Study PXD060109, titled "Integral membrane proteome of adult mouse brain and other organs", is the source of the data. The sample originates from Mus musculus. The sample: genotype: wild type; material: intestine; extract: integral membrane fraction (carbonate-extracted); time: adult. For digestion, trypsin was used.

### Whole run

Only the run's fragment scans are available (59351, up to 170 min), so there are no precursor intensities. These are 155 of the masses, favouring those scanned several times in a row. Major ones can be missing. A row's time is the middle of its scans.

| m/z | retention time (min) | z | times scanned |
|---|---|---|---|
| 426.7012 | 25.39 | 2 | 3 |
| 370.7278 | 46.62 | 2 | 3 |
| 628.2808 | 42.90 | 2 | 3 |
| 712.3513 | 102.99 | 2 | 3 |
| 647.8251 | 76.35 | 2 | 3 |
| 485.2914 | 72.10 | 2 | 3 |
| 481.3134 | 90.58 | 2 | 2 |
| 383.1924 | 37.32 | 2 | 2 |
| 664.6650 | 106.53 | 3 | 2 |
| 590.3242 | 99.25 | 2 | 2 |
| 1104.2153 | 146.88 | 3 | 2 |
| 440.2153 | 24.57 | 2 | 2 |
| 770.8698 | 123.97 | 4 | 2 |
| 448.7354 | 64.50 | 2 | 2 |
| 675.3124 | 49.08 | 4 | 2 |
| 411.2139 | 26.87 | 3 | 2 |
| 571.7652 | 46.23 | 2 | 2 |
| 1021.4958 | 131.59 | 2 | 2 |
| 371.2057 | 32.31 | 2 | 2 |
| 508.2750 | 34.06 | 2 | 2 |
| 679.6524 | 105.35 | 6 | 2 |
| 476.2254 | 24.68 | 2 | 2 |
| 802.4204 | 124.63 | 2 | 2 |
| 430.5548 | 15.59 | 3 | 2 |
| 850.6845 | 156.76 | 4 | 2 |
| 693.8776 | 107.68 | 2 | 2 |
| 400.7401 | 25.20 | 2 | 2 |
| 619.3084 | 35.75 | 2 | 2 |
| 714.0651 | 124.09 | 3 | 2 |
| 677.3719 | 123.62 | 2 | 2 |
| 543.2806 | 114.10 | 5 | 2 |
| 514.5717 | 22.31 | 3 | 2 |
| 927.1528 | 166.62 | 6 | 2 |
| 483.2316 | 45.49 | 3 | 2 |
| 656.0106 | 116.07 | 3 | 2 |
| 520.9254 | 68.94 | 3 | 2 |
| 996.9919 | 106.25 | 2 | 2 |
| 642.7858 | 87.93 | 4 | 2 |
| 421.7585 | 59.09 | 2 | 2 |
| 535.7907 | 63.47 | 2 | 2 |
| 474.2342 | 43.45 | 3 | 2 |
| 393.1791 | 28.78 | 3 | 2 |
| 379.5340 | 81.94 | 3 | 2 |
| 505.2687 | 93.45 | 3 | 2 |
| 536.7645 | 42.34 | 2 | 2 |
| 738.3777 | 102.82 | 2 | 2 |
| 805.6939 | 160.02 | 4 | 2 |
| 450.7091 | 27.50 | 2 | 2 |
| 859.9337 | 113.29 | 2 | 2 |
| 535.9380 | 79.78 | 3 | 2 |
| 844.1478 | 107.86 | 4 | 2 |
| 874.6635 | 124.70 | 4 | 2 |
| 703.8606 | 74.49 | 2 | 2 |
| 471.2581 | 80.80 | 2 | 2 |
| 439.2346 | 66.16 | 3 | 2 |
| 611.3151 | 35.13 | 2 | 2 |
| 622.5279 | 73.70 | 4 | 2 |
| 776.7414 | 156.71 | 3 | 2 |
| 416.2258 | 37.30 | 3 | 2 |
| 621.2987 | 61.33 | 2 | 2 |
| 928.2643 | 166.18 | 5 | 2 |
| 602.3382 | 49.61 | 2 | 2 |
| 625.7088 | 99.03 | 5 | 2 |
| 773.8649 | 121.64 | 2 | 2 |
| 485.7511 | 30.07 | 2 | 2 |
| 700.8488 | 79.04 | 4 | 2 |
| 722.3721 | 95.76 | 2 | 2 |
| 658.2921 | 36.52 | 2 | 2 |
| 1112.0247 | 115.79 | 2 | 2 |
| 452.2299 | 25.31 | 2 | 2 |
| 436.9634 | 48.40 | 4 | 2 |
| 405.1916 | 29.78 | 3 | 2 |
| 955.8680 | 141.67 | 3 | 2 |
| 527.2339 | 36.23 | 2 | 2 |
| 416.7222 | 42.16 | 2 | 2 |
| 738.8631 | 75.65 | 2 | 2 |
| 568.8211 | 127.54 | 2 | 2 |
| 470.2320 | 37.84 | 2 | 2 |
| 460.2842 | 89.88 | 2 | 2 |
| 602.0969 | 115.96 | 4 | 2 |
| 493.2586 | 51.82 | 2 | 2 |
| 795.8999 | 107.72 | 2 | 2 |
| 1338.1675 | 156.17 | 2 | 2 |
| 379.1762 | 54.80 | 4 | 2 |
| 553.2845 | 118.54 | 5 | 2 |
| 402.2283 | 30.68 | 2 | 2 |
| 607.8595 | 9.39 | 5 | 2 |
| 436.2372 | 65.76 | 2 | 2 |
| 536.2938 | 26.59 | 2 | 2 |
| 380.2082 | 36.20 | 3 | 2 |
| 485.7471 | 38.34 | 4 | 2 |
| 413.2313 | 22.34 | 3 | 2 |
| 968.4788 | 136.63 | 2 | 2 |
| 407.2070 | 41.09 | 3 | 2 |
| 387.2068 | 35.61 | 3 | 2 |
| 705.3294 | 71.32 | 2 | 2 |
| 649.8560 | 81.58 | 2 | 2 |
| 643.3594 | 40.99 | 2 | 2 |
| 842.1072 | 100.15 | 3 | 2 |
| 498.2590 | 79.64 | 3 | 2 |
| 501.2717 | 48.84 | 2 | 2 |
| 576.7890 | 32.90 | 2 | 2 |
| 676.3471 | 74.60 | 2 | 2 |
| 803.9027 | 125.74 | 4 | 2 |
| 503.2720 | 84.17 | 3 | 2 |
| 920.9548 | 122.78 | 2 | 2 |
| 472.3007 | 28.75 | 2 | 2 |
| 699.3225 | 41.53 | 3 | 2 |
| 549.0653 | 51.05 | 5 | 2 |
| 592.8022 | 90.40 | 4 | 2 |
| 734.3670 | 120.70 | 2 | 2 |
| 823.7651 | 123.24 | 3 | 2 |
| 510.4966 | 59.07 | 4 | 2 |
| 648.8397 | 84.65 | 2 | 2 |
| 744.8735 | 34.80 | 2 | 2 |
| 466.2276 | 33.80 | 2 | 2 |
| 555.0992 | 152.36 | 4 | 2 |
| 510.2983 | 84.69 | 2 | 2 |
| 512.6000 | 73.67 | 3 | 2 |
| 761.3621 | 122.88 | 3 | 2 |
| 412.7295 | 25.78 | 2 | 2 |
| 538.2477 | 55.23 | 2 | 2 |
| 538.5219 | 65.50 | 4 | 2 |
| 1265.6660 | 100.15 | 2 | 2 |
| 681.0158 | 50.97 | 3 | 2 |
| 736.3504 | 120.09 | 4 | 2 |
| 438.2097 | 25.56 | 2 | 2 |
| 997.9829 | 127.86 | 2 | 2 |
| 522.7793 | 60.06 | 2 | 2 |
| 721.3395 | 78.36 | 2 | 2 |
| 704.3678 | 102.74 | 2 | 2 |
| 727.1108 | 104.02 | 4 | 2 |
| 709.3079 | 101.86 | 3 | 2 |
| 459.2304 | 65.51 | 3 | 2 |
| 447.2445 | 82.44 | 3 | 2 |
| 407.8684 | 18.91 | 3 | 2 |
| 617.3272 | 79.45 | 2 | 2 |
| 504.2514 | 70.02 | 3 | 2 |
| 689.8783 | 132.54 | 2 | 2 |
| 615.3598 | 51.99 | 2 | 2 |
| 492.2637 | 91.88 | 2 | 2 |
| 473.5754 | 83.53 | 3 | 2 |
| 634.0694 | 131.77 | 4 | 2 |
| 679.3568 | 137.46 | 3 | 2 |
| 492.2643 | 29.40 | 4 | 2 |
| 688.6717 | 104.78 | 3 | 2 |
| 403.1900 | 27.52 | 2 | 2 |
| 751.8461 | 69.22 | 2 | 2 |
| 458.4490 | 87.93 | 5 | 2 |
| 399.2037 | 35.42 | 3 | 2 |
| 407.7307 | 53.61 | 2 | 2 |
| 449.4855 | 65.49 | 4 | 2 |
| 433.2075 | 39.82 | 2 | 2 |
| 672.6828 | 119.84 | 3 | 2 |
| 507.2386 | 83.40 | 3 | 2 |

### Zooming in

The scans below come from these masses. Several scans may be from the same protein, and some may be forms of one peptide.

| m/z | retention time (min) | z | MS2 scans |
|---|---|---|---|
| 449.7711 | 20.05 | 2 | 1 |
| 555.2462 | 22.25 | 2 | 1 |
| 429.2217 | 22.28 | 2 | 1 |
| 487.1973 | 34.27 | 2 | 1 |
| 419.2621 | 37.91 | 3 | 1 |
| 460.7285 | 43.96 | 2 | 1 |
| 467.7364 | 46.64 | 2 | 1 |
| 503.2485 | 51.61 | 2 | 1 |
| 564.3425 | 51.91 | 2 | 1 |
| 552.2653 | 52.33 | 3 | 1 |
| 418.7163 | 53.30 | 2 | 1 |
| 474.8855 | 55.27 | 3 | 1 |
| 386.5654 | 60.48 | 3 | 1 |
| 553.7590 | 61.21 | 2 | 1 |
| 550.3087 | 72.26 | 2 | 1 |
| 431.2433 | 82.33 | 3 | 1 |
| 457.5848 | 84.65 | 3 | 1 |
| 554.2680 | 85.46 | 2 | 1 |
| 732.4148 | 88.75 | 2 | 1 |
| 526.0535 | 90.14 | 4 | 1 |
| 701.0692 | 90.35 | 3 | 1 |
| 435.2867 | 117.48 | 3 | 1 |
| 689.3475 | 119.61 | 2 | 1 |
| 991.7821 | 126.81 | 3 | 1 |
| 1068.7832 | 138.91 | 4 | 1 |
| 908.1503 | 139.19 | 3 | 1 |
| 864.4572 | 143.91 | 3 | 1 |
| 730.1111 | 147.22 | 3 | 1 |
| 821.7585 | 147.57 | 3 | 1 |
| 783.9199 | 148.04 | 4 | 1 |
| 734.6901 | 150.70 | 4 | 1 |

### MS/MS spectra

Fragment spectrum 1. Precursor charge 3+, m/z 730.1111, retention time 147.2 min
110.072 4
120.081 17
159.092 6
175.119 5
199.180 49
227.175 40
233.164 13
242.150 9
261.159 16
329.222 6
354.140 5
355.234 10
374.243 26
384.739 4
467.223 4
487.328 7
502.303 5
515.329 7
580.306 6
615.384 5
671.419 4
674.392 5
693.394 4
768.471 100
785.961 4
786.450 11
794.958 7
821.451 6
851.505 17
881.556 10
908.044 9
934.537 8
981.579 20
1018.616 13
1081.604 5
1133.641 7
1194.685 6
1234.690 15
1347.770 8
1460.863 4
Ranked matches: {"ILFLLQLLTDHIPGVGLVAR": "confident, 99%"}
Peak identities: 175.12 y1, 515.33 y5, 671.42 y7, 768.47 y8, 384.74 y8(2+), 881.56 y9, 1018.62 y10, 1133.64 y11, 1234.69 y12, 1347.77 y13, 674.39 y13(2+), 1460.86 y14, 794.96 y15(2+), 851.51 y16(2+), 908.04 y17(2+), 981.58 y18(2+), 227.18 b2, 374.24 b3, 487.33 b4, 785.96 y15-H2O(2+), 786.45 y15-NH3(2+), 199.18 a2, 233.16 int LF-CO, 242.15 int LQ, 261.16 int LF, 354.14 int TDH, 355.23 int LLQ, 467.22 int LTDH, 502.30 int FLLQ, 110.07 imm(H), 120.08 imm(F)

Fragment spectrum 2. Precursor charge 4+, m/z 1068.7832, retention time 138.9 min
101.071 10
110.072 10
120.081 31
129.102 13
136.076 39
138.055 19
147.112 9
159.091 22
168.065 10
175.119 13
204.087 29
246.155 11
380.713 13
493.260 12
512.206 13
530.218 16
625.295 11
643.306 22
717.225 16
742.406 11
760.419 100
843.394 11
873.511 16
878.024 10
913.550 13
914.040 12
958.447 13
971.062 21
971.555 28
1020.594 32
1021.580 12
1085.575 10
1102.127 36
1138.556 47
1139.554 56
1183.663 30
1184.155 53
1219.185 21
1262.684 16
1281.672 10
Ranked matches: {"TADGGQISLDWFDNNNSAYYVDASTRPTILLLPGLTGTSK": "fairly confident, 90%"}
Peak identities: 147.11 y1, 493.26 y5, 760.42 y8, 380.71 y8(2+), 873.51 y9, 878.02 y17(2+), 913.55 y18(2+), 971.06 y19(2+), 1020.59 y20(2+), 1102.13 y21(2+), 1183.66 y22(2+), 1219.19 y23(2+), 1262.68 y24(2+), 530.22 b6, 643.31 b7, 958.45 b10, 129.10 y1-H2O, 742.41 y8-H2O, 512.21 b6-H2O, 625.30 b7-H2O, 101.07 imm(Q), 120.08 imm(F), 136.08 imm(Y), 159.09 imm(W), 971.56 y19(2+) iso1, 1184.16 y22(2+) iso1

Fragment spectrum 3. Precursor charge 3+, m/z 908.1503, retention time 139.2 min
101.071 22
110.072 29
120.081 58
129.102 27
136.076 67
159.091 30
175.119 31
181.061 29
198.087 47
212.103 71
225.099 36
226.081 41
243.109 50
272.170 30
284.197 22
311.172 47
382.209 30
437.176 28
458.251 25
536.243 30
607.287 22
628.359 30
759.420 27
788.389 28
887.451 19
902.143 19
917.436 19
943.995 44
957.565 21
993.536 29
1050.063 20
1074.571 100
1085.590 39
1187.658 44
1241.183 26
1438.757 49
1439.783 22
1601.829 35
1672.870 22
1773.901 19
Ranked matches: {"QNPNVALVLTAYGGHIGFLEGIWPR": "confident, 99%"}
Peak identities: 175.12 y1, 272.17 y2, 458.25 y3, 628.36 y5, 1074.57 y9, 1187.66 y10, 1438.76 y13, 1601.83 y14, 1672.87 y15, 1773.90 y16, 887.45 y16(2+), 944.00 y17(2+), 993.54 y18(2+), 1050.06 y19(2+), 1085.59 y20(2+), 243.11 b2, 225.10 b2-H2O, 226.08 b2-NH3, 437.18 b4-NH3, 536.24 b5-NH3, 607.29 b6-NH3, 101.07 a1, 902.14 p-H2O(3+), 212.10 int NP, 284.20 int VAL, 311.17 int PNV, 382.21 int PNVA, 110.07 imm(H), 120.08 imm(F), 136.08 imm(Y), 159.09 imm(W)

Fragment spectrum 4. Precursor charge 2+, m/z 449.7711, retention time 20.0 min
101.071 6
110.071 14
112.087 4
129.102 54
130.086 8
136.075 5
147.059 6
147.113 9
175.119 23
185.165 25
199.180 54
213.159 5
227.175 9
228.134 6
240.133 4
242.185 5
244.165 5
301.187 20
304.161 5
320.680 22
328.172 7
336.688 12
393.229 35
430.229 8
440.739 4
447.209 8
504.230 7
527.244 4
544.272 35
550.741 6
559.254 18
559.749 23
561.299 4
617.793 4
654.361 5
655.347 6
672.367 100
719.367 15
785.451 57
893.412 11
Ranked matches: {"ILKNEGPK": "confident, 99%"}
Peak identities: 147.11 y1, 244.17 y2, 301.19 y3, 430.23 y4, 544.27 y5, 672.37 y6, 336.69 y6(2+), 785.45 y7, 393.23 y7(2+), 227.18 b2, 129.10 y1-H2O, 130.09 y1-NH3, 527.24 y5-NH3, 654.36 y6-H2O, 655.35 y6-NH3, 328.17 y6-NH3(2+), 199.18 a2, 242.19 int LK

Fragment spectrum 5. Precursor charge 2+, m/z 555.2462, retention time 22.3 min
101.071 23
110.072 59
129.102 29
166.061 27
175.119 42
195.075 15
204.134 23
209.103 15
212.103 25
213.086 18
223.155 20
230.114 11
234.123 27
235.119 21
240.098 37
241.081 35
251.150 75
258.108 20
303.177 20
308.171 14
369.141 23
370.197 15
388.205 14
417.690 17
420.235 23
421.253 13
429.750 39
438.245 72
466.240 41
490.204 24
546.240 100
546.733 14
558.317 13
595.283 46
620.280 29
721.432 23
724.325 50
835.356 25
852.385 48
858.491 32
Ranked matches: {"QEQEEYQR": "confident, 99%"}
Peak identities: 175.12 y1, 303.18 y2, 466.24 y3, 595.28 y4, 724.33 y5, 852.39 y6, 258.11 b2, 835.36 y6-NH3, 417.69 y6-H2O(2+), 240.10 b2-H2O, 241.08 b2-NH3, 369.14 b3-NH3, 101.07 a1, 230.11 a2, 546.24 p-H2O(2+), 546.73 p-NH3(2+)

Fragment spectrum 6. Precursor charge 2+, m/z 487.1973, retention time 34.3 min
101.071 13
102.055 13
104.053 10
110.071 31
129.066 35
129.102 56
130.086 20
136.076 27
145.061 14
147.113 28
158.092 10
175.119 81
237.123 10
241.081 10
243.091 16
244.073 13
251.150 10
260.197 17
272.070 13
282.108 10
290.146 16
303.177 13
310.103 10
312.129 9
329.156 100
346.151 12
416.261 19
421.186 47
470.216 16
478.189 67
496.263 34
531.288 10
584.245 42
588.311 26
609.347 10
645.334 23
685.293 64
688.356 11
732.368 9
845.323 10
Ranked matches: {"QC(cam)TYMDR": "confident, 99%"}
Peak identities: 175.12 y1, 290.15 y2, 421.19 y3, 584.25 y4, 685.29 y5, 845.32 y6, 158.09 y1-NH3, 272.07 b2-NH3, 101.07 a1, 478.19 p-H2O(2+), 104.05 imm(M), 136.08 imm(Y)

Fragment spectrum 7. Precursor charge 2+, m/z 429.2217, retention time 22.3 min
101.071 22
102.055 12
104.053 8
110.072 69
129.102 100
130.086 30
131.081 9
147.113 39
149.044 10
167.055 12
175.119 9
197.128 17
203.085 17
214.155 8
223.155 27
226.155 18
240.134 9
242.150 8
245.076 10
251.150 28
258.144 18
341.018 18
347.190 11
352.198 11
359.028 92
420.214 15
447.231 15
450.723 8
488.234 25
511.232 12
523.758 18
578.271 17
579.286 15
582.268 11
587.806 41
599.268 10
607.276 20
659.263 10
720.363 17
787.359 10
Ranked matches: {"QLQPKED": "fairly confident, 85%", "other": "doubtful, 15%"}
Peak identities: 488.23 y4, 242.15 b2, 245.08 y2-H2O, 599.27 y5-NH3, 352.20 b3-H2O, 101.07 a1, 214.16 a2, 420.21 p-H2O(2+), 102.06 imm(E)
Looks chimeric with: HLMEAEK [z=2] - 147.11 y1, 251.15 b2, 347.19 y3, 511.23 b4, 582.27 b5, 607.28 y5, 720.36 y6

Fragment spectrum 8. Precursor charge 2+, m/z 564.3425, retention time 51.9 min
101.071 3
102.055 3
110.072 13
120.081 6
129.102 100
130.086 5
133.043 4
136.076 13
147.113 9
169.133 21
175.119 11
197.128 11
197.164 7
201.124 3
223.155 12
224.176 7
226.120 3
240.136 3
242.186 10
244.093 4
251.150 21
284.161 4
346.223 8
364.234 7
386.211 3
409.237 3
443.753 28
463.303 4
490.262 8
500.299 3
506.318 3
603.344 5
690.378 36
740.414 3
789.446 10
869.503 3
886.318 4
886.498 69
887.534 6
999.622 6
Ranked matches: {"KLPVSLSQQK": "confident, 99%"}
Peak identities: 147.11 y1, 490.26 y4, 603.34 y5, 690.38 y6, 789.45 y7, 886.50 y8, 443.75 y8(2+), 500.30 y9(2+), 242.19 b2, 129.10 y1-H2O, 130.09 y1-NH3, 224.18 b2-H2O, 284.16 int PVS, 101.07 imm(Q)

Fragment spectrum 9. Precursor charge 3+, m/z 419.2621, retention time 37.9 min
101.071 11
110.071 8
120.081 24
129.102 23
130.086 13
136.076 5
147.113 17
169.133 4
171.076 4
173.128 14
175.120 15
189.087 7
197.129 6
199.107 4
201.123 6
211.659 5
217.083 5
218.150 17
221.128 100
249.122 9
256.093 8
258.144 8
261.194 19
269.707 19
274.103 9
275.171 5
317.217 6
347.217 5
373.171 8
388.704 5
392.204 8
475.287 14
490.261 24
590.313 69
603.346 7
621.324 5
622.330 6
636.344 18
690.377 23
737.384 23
Against scan 8, this peptide measures about 128.09 Da heavier. The peaks in common include that scan's y1, y4, y5 and y6.
Ranked matches: {"KKLPVSLSQQK": "confident, 99%"}
Peak identities: 147.11 y1, 275.17 y2, 490.26 y4, 603.35 y5, 690.38 y6, 129.10 b2(2+), 130.09 y1-NH3, 258.14 y2-NH3, 101.07 imm(Q)
Looks chimeric with: TFDSAVAK [z=2] - 218.15 y2, 249.12 b2, 317.22 y3, 475.29 y5, 590.31 y6, 737.38 y7

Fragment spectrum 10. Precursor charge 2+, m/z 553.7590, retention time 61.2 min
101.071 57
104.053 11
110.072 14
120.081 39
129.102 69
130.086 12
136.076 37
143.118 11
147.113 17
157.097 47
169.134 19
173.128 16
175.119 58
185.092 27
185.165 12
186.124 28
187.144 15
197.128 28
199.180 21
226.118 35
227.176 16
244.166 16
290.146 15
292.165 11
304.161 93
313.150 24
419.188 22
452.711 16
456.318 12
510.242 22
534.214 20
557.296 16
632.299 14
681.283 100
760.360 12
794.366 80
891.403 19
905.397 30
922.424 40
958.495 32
Ranked matches: {"SPQIFDDER": "confident, 99%"}
Peak identities: 175.12 y1, 304.16 y2, 419.19 y3, 534.21 y4, 681.28 y5, 794.37 y6, 922.42 y7, 510.24 y8(2+), 185.09 b2, 313.15 b3, 905.40 y7-NH3, 452.71 y7-H2O(2+), 157.10 a2, 226.12 int PQ, 101.07 imm(Q), 120.08 imm(F)

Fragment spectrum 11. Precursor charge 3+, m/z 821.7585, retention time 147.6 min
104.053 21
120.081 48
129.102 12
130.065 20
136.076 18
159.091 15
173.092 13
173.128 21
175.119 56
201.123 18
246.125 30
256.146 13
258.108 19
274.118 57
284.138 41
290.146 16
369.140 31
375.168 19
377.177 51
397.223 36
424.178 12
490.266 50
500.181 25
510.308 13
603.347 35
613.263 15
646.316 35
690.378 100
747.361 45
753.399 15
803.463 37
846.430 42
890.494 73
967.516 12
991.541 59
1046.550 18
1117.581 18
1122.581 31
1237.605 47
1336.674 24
Ranked matches: {"SWTPWLLSGVVDMTSLSLLSDR": "confident, 99%"}
Peak identities: 175.12 y1, 290.15 y2, 377.18 y3, 490.27 y4, 603.35 y5, 690.38 y6, 803.46 y7, 890.49 y8, 991.54 y9, 1122.58 y10, 1237.61 y11, 1336.67 y12, 274.12 b2, 375.17 b3, 246.13 a2, 173.13 int LS-CO, 201.12 int LS, 256.15 int PW-CO, 284.14 int PW, 397.22 int PWL, 510.31 int PWLL, 104.05 imm(M), 159.09 imm(W)
Looks chimeric with: QAADMILLDDNFASIVTGVEEGR [z=3] - 646.32 y6, 747.36 y7, 846.43 y8, 1046.55 y10, 1117.58 y11

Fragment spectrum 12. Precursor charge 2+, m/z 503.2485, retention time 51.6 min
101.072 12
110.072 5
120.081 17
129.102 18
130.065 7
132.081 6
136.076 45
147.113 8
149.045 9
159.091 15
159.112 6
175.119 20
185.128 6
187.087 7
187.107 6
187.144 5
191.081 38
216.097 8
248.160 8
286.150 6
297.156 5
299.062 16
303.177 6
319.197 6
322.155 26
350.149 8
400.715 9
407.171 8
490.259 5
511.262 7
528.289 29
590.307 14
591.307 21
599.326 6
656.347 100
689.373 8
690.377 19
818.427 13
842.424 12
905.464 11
Ranked matches: {"YWGAPQQR": "confident, 99%"}
Peak identities: 175.12 y1, 303.18 y2, 528.29 y4, 599.33 y5, 656.35 y6, 842.42 y7, 350.15 b2, 407.17 b3, 286.15 y2-NH3, 511.26 y4-NH3, 322.16 a2, 297.16 int APQ, 101.07 imm(Q), 136.08 imm(Y), 159.09 imm(W)

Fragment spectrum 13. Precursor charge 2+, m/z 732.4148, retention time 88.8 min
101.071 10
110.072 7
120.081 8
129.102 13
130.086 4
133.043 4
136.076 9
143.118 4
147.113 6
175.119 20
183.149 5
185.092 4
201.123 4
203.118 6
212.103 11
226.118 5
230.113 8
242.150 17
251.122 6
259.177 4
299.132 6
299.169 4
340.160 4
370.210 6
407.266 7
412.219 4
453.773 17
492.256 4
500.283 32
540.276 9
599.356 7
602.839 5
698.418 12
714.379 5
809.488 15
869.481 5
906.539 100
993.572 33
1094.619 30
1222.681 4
Ranked matches: {"AGIQTSPPIVPLDR": "confident, 99%"}
Peak identities: 175.12 y1, 500.28 y4, 599.36 y5, 809.49 y7, 906.54 y8, 453.77 y8(2+), 993.57 y9, 1094.62 y10, 1222.68 y11, 242.15 b3, 370.21 b4, 602.84 y11-H2O(2+), 540.28 b6-H2O, 101.07 a2, 185.09 int SP, 212.10 int QT-H2O, 230.11 int QT, 299.17 int GIQ, 407.27 int PPIV

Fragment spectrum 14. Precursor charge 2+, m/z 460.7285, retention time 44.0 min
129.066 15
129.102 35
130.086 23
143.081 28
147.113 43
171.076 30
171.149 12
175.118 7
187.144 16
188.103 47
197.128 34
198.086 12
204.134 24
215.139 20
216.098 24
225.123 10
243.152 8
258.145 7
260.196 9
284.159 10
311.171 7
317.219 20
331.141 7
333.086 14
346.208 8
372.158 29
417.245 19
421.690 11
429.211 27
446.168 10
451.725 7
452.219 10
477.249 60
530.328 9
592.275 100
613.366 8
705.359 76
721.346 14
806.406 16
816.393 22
Ranked matches: {"NTLDC(cam)GLK": "confident, 99%"}
Peak identities: 147.11 y1, 260.20 y2, 317.22 y3, 477.25 y4, 592.28 y5, 705.36 y6, 806.41 y7, 216.10 b2, 129.10 y1-H2O, 130.09 y1-NH3, 198.09 b2-H2O, 311.17 b3-H2O, 188.10 a2, 451.73 p-H2O(2+), 452.22 p-NH3(2+), 187.14 int TL-CO, 197.13 int TL-H2O, 215.14 int TL, 331.14 int C(cam)GL, 333.09 int DC(cam)G, 446.17 int LDC(cam)G

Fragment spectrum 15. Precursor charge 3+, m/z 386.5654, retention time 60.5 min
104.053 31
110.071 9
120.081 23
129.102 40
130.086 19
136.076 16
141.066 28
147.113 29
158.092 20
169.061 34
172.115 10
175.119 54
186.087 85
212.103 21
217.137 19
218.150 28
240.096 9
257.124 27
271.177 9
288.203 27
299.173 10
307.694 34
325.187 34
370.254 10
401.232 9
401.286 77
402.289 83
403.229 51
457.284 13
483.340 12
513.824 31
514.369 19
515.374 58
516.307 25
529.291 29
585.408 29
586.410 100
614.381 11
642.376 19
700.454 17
Ranked matches: {"MLRQILGQAK": "confident, 99%"}
Peak identities: 147.11 y1, 218.15 y2, 403.23 y4, 457.28 y8(2+), 513.82 y9(2+), 401.23 b3, 529.29 b4, 642.38 b5, 129.10 y1-H2O, 130.09 y1-NH3, 217.14 a2, 614.38 a5, 257.12 int GQA, 299.17 int LGQ, 104.05 imm(M)

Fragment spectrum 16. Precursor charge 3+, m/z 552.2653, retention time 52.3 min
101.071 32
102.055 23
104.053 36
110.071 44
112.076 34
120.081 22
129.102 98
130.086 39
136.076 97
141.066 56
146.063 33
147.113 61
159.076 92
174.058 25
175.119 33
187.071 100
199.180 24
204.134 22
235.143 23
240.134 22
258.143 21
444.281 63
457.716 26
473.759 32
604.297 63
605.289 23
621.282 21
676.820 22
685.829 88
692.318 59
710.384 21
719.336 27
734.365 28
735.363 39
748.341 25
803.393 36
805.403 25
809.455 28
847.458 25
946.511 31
Ranked matches: {"SKD(me)TC(cam)IMISGESGAGK": "doubtful, 25%", "SK(me)DTC(cam)IMISGESGAGK": "doubtful, 15%", "other": "tentative, 60%"}
Peak identities for the leading candidate: 147.11 y1, 204.13 y2, 605.29 y7, 692.32 y8, 805.40 y9, 719.34 b6, 129.10 y1-H2O, 130.09 y1-NH3, 258.14 y3-NH3, 102.06 imm(E), 104.05 imm(M)

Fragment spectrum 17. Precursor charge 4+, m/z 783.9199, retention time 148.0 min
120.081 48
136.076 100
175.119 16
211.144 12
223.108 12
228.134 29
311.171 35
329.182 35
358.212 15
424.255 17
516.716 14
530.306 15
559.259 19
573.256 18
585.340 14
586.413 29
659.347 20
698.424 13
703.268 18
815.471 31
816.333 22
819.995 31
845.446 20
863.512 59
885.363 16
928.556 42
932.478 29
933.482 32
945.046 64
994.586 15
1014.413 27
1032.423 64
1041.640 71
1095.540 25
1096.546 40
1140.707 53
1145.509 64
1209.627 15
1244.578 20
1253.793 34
Ranked matches: {"FSDSHELSELVYSASNLLVLLNDGILRK": "fairly confident, 90%"}
Peak identities: 815.47 y7, 928.56 y8, 1041.64 y9, 1140.71 y10, 1253.79 y11, 820.00 y15(2+), 863.51 y16(2+), 945.05 y17(2+), 994.59 y18(2+), 703.27 b6, 1032.42 b9, 516.72 b9(2+), 1145.51 b10, 573.26 b10(2+), 1244.58 b11, 1014.41 b9-H2O, 120.08 imm(F), 136.08 imm(Y)
Looks chimeric with: LNTIPLFVQLLYSSVENIQR [z=3] - 175.12 y1, 228.13 b2, 329.18 b3, 530.31 y4, 659.35 y5, 845.45 y7, 932.48 y8, 1095.54 y9

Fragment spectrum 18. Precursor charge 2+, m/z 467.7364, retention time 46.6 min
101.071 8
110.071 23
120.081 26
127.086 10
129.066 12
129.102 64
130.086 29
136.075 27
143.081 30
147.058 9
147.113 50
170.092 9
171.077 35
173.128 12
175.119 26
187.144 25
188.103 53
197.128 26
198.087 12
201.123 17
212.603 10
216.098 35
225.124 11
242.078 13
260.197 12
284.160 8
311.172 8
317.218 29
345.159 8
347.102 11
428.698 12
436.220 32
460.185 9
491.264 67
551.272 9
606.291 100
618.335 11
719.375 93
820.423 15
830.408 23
Relative to scan 14, the neutral mass is about 14.02 Da heavier. Shared peaks include scan 14's b2, y1, y2 and y3. Moved by the same mass: that scan's y4 to 491.26, y5 to 606.29, y6 to 719.38, y7 to 820.42.
Ranked matches: {"NTLDC(pam)GLK": "fairly confident, 90%"}
Peak identities: 147.11 y1, 260.20 y2, 317.22 y3, 491.26 y4, 606.29 y5, 719.38 y6, 820.42 y7, 216.10 b2, 129.10 y1-H2O, 130.09 y1-NH3, 198.09 b2-H2O, 311.17 b3-H2O, 188.10 a2, 345.16 int C(pam)GL, 347.10 int DC(pam)G, 460.19 int LDC(pam)G

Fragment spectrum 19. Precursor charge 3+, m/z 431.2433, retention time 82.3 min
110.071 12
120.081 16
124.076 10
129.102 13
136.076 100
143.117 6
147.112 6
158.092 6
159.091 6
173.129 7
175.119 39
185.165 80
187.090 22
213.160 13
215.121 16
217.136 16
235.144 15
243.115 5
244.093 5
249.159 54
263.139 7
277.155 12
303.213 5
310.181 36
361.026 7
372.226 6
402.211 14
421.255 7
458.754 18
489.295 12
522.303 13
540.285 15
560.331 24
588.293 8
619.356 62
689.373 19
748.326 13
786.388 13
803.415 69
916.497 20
Ranked matches: {"LVYLNEAWKR": "confident, 99%"}
Peak identities: 175.12 y1, 303.21 y2, 489.30 y3, 560.33 y4, 689.37 y5, 402.21 y6(2+), 916.50 y7, 458.75 y7(2+), 540.29 y8(2+), 213.16 b2, 158.09 y1-NH3, 185.17 a2, 235.14 int VY-CO, 244.09 int NE, 249.16 int YL-CO, 263.14 int VY, 277.16 int YL, 136.08 imm(Y), 159.09 imm(W)

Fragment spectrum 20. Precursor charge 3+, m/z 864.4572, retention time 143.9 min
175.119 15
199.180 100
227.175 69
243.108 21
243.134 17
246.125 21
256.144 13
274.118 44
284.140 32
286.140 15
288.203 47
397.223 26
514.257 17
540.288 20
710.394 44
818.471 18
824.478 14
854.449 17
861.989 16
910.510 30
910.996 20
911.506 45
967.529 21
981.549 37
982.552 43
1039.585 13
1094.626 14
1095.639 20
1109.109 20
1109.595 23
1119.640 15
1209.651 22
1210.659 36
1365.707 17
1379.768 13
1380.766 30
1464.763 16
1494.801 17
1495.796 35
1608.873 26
Compared with scan 11, the neutral mass is about 128.10 Da heavier. Recurring here: scan 11's b2. Moved by the same mass: that scan's y6 to 818.47 (y7 here), y9 to 1119.64 (y10 here), y11 to 1365.71 (y12 here), y12 to 1464.76 (y13 here).
Ranked matches: {"SWTPWLLSGVVDMTSLSLLSDRK": "fairly confident, 90%"}
Peak identities: 818.47 y7, 1119.64 y10, 1365.71 y12, 1464.76 y13, 854.45 y16(2+), 911.00 y17(2+), 967.53 y18(2+), 1109.11 y20(2+), 274.12 b2, 1109.60 b10-H2O, 246.13 a2, 397.22 int PWL
Looks chimeric with: ILESAGGQIIIDGIDIASIGLHDLR [z=3] - 175.12 y1, 227.18 b2, 288.20 y2, 540.29 y4, 710.39 y6, 910.51 y8, 981.55 y9, 982.55 b10, 1094.63 y10, 1095.64 b11, 1209.65 y11, 1210.66 b12, 1379.77 y13, 1380.77 b14, 1495.80 b15

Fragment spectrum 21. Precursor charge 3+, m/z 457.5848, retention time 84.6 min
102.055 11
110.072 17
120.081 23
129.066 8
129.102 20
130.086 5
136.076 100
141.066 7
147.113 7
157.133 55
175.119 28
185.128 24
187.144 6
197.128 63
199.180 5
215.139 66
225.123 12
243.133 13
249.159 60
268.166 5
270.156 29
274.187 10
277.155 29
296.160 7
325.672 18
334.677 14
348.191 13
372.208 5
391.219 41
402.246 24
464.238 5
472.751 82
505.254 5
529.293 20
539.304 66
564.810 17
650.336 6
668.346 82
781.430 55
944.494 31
Ranked matches: {"ELALYLEHQVR": "confident, 99%"}
Peak identities: 175.12 y1, 274.19 y2, 402.25 y3, 539.30 y4, 270.16 y4(2+), 668.35 y5, 334.68 y5(2+), 781.43 y6, 391.22 y6(2+), 944.49 y7, 472.75 y7(2+), 529.29 y8(2+), 564.81 y9(2+), 243.13 b2, 650.34 y5-H2O, 325.67 y5-H2O(2+), 464.24 y7-NH3(2+), 225.12 b2-H2O, 296.16 b3-H2O, 102.06 a1, 215.14 a2, 157.13 int LA-CO, 185.13 int LA, 249.16 int LY-CO, 277.16 int LY, 348.19 int ALY, 110.07 imm(H), 136.08 imm(Y)

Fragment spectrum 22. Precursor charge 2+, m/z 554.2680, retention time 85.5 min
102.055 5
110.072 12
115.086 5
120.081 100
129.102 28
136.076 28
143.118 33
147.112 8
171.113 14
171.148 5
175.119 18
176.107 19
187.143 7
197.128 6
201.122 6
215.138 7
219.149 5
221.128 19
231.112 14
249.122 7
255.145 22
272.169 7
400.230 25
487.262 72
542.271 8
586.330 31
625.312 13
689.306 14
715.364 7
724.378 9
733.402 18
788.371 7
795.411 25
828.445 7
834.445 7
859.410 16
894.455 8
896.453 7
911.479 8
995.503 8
Ranked matches: {"FTAVM(ox)FGYR": "confident, 99%"}
Peak identities: 175.12 y1, 542.27 y4, 689.31 y5, 788.37 y6, 859.41 y7, 249.12 b2, 625.31 y5-CH4SO, 724.38 y6-CH4SO, 795.41 y7-CH4SO, 231.11 b2-H2O, 221.13 a2, 120.08 imm(F), 136.08 imm(Y)

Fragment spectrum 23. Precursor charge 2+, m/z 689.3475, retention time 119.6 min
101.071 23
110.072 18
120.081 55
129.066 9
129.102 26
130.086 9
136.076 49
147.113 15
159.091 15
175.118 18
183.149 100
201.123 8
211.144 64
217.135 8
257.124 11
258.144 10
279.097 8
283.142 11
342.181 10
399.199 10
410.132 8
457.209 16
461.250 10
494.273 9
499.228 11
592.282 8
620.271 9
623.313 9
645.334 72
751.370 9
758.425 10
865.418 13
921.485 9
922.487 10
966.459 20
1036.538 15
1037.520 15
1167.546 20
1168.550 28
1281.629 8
Ranked matches: {"PLMDYLPSWQK": "confident, 99%"}
Peak identities: 147.11 y1, 461.25 y3, 645.33 y5, 758.43 y6, 921.49 y7, 1167.55 y9, 211.14 b2, 342.18 b3, 457.21 b4, 620.27 b5, 129.10 y1-H2O, 130.09 y1-NH3, 258.14 y2-NH3, 183.15 a2, 592.28 a5, 279.10 int DY, 499.23 int PSWQ, 101.07 imm(Q), 136.08 imm(Y), 159.09 imm(W), 922.49 y7 iso1, 1168.55 y9 iso1

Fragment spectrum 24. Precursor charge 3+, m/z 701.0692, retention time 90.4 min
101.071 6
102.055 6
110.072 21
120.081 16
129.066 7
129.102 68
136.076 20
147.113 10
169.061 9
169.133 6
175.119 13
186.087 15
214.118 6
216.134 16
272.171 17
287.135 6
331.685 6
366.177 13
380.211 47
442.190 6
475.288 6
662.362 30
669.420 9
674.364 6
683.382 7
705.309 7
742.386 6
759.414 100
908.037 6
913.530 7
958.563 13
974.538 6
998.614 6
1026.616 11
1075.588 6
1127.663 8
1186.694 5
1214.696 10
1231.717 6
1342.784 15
Ranked matches: {"GQTLLRPFITSKPPVQYR": "confident, 99%"}
Peak identities: 175.12 y1, 662.36 y5, 331.69 y5(2+), 759.41 y6, 380.21 y6(2+), 974.54 y8, 1075.59 y9, 908.04 y15(2+), 958.56 y16(2+), 186.09 b2, 287.14 b3, 913.53 b8, 1026.62 b9, 1127.66 b10, 1214.70 b11, 1342.78 b12, 742.39 y6-NH3, 169.06 b2-NH3, 998.61 a9, 1186.69 a11, 216.13 int SK, 101.07 imm(Q), 120.08 imm(F), 136.08 imm(Y)

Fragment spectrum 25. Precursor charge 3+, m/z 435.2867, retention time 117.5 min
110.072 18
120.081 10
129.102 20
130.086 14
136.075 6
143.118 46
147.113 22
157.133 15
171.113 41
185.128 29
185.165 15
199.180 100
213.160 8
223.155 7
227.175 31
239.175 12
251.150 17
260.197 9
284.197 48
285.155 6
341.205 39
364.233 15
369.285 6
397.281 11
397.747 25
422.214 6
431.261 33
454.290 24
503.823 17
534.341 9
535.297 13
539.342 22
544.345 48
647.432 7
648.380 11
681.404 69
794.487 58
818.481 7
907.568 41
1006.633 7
Ranked matches: {"ILAVILHLGNLK": "confident, 99%"}
Peak identities: 147.11 y1, 260.20 y2, 431.26 y4, 544.35 y5, 681.40 y6, 341.21 y6(2+), 794.49 y7, 397.75 y7(2+), 907.57 y8, 454.29 y8(2+), 1006.63 y9, 503.82 y9(2+), 539.34 y10(2+), 227.18 b2, 397.28 b4, 129.10 y1-H2O, 130.09 y1-NH3, 199.18 a2, 369.29 a4, 143.12 int AV-CO, 157.13 int LA-CO, 171.11 int AV, 185.13 int LA, 185.17 int VI-CO, 213.16 int VI, 223.16 int LH-CO, 251.15 int LH, 284.20 int LAV, 285.16 int LGN, 364.23 int ILH, 422.21 int HLGN, 110.07 imm(H)

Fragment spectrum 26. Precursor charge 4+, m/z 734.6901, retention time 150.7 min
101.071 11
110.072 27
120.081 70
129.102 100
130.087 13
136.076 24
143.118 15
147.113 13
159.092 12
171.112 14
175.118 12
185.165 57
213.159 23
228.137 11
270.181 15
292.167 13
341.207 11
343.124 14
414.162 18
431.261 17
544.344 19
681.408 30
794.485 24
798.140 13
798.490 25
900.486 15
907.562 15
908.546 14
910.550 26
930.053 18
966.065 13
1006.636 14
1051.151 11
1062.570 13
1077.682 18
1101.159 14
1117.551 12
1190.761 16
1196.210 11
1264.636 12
Against scan 25, the neutral mass is about 1631.89 Da heavier. Recurring here: that scan's y1, y4, y5, y6, y6(2+), y7, y8 and y9.
Ranked matches: {"VIGFKPEEIQTVYKILAVILHLGNLK": "confident, 99%"}
Peak identities: 147.11 y1, 431.26 y4, 544.34 y5, 681.41 y6, 341.21 y6(2+), 794.49 y7, 907.56 y8, 1006.64 y9, 1077.68 y10, 1190.76 y11, 1196.21 y21(2+), 908.55 y24(3+), 213.16 b2, 270.18 b3, 900.49 b8, 930.05 b16(2+), 798.14 b21(3+), 129.10 y1-H2O, 130.09 y1-NH3, 185.17 a2, 143.12 int IG-CO, 171.11 int IG, 292.17 int YK, 101.07 imm(Q), 110.07 imm(H), 120.08 imm(F), 136.08 imm(Y)

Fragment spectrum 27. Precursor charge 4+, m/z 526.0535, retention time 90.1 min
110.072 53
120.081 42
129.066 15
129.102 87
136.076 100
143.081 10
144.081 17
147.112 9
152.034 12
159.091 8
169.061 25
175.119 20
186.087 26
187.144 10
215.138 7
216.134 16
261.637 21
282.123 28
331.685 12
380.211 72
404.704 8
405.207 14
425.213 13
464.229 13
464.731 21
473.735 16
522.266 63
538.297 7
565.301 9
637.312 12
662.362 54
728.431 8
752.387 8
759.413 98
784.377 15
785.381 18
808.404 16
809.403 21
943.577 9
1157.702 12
The same neutral mass as scan 24, in a different charge state and at about the same time. Recurring here: scan 24's b2, y1, y5, y5(2+), y6 and y6(2+).
Ranked matches: {"GQTLLRPFITSKPPVQYR": "fairly confident, 90%"}
Peak identities: 175.12 y1, 662.36 y5, 331.69 y5(2+), 759.41 y6, 380.21 y6(2+), 538.30 y9(2+), 186.09 b2, 169.06 b2-NH3, 187.14 int TL-CO, 215.14 int TL, 216.13 int SK, 120.08 imm(F), 136.08 imm(Y)

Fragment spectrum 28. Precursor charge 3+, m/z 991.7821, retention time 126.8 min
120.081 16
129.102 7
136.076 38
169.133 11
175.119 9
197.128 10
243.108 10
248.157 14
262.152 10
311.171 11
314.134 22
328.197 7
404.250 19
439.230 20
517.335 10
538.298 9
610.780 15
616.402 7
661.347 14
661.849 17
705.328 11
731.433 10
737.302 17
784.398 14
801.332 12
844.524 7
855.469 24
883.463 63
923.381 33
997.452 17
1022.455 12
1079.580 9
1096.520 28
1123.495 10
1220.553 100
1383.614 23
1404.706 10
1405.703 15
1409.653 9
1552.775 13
Ranked matches: {"FLQDHC(cam)PVVTETYYPTVWC(cam)WESR": "confident, 99%"}
Peak identities: 175.12 y1, 262.15 y2, 737.30 y5, 923.38 y6, 1022.46 y7, 1123.50 y8, 1220.55 y9, 610.78 y9(2+), 1383.61 y10, 801.33 b6, 997.45 b8, 1096.52 b9, 1409.65 b12-H2O, 705.33 b12-H2O(2+), 169.13 int PV-CO, 197.13 int PV, 120.08 imm(F), 136.08 imm(Y)

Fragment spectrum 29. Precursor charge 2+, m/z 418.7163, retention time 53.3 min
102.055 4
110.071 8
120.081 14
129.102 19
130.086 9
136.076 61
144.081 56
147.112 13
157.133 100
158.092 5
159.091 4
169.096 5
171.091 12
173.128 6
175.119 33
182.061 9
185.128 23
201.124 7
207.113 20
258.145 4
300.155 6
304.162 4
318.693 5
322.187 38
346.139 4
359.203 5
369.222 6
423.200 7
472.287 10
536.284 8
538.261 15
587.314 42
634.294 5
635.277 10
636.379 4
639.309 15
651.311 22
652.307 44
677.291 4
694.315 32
Ranked matches: {"ALNTDFR": "confident, 98%"}
Peak identities: 175.12 y1, 322.19 y2, 538.26 y4, 652.31 y5, 185.13 b2, 158.09 y1-NH3, 634.29 y5-H2O, 635.28 y5-NH3, 157.13 a2, 120.08 imm(F)

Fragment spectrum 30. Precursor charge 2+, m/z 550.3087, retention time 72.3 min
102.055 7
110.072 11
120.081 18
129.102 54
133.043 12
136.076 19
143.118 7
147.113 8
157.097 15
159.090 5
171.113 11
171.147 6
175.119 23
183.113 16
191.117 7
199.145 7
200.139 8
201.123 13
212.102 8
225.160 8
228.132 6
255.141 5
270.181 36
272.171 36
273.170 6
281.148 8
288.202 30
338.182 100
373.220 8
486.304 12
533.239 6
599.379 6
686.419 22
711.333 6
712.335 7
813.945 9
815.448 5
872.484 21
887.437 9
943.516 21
Ranked matches: {"GVAGESLLTPR": "confident, 99%"}
Peak identities: 175.12 y1, 272.17 y2, 373.22 y3, 486.30 y4, 599.38 y5, 686.42 y6, 872.48 y8, 943.52 y9, 157.10 b2, 228.13 b3, 255.14 y2-NH3, 129.10 a2, 200.14 a3, 102.06 imm(E)

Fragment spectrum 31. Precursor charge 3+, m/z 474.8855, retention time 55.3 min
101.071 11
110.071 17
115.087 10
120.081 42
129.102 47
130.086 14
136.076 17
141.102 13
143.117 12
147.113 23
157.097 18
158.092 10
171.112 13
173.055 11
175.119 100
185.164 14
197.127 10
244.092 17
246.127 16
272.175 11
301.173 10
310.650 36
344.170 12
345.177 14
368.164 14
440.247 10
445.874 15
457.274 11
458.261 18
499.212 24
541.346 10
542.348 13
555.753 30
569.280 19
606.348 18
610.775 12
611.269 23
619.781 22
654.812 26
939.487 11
Ranked matches: {"SPQIFDDERC(cam)R": "confident, 99%"}
Peak identities: 175.12 y1, 246.13 y3(2+), 310.65 y4(2+), 368.16 y5(2+), 499.21 y7(2+), 555.75 y8(2+), 619.78 y9(2+), 445.87 y10(3+), 158.09 y1-NH3, 610.78 y9-H2O(2+), 611.27 y9-NH3(2+), 157.10 a2, 101.07 imm(Q), 120.08 imm(F)

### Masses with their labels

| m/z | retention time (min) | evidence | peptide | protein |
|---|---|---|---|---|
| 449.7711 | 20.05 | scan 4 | ILKNEGPK | Slc25a1 |
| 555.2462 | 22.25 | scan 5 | QEQEEYQR | Myo1d |
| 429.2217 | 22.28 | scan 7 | QLQPKED | Vkorc1l1 |
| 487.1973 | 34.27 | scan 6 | QC(cam)TYMDR | Abhd3 |
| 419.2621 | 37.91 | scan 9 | KKLPVSLSQQK | Pex16 |
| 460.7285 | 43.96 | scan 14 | NTLDC(cam)GLK | Slc25a1 |
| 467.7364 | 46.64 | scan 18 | NTLDC(pam)GLK | Slc25a1 |
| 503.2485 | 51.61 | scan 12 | YWGAPQQR | Pex16 |
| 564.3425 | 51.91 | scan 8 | KLPVSLSQQK | Pex16 |
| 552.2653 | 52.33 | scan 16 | SKD(me)TC(cam)IMISGESGAGK (only a guess) | Myo1d, if the peptide is right |
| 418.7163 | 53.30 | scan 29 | ALNTDFR | Tm7sf3 |
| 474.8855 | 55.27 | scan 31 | SPQIFDDERC(cam)R | Myo1d |
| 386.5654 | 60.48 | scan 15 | MLRQILGQAK | Ndufa4 |
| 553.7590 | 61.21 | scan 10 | SPQIFDDER | Myo1d |
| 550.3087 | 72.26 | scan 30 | GVAGESLLTPR | Abhd3 |
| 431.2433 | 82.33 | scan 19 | LVYLNEAWKR | Vkorc1l1 |
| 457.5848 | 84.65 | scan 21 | ELALYLEHQVR | Abhd3 |
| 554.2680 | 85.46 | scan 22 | FTAVM(ox)FGYR | Abhd3 |
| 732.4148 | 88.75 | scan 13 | AGIQTSPPIVPLDR | Pex16 |
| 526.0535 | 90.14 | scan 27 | GQTLLRPFITSKPPVQYR | Abhd3 |
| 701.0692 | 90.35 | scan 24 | GQTLLRPFITSKPPVQYR | Abhd3 |
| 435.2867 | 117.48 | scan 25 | ILAVILHLGNLK | Myo1d |
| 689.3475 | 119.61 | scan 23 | PLMDYLPSWQK | Pex16 |
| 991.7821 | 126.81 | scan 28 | FLQDHC(cam)PVVTETYYPTVWC(cam)WESR | Abhd3 |
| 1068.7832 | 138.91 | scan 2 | TADGGQISLDWFDNNNSAYYVDASTRPTILLLPGLTGTSK | Abhd3 |
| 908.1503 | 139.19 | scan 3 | QNPNVALVLTAYGGHIGFLEGIWPR | Abhd3 |
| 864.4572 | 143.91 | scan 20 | SWTPWLLSGVVDMTSLSLLSDRK | Pex16 |
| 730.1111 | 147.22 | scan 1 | ILFLLQLLTDHIPGVGLVAR | Pex16 |
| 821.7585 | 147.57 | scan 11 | SWTPWLLSGVVDMTSLSLLSDR | Pex16 |
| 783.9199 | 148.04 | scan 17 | FSDSHELSELVYSASNLLVLLNDGILRK | Pex16 |
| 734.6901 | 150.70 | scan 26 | VIGFKPEEIQTVYKILAVILHLGNLK | Myo1d |

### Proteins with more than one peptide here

- Scans 1, 8, 9, 11, 12, 13, 17, 20 and 23: 9 peptides of Peroxisomal membrane protein PEX16 (Pex16, Q91XC9). These scans cover residues 40-67, 71-81, 133-146, 188-195, 242-264 and 299-329 of its 336 residues.
- Scans 2, 3, 6, 21, 22, 24, 27, 28 and 30: 8 peptides of Phospholipase ABHD3 (Abhd3, Q91ZH7). These scans cover residues 14-24, 68-108, 114-153, 178-188, 308-316 and 361-392 of its 411 residues.
- Scans 4, 14 and 18: 2 peptides of Tricarboxylate transport protein, mitochondrial (Slc25a1, Q8JZU2). These scans cover residues 258-273 of its 311 residues.
- Scans 5, 10, 25, 26 and 31: 5 peptides of Unconventional myosin-Id (Myo1d, Q5SYD0). These scans cover residues 256-281, 418-425 and 597-607 of its 1006 residues. Scan 16 may belong here too.
- Scans 7 and 19: 2 peptides of Vitamin K epoxide reductase complex subunit 1-like protein 1 (Vkorc1l1, Q6TEK5). These scans cover residues 160-176 of its 176 residues.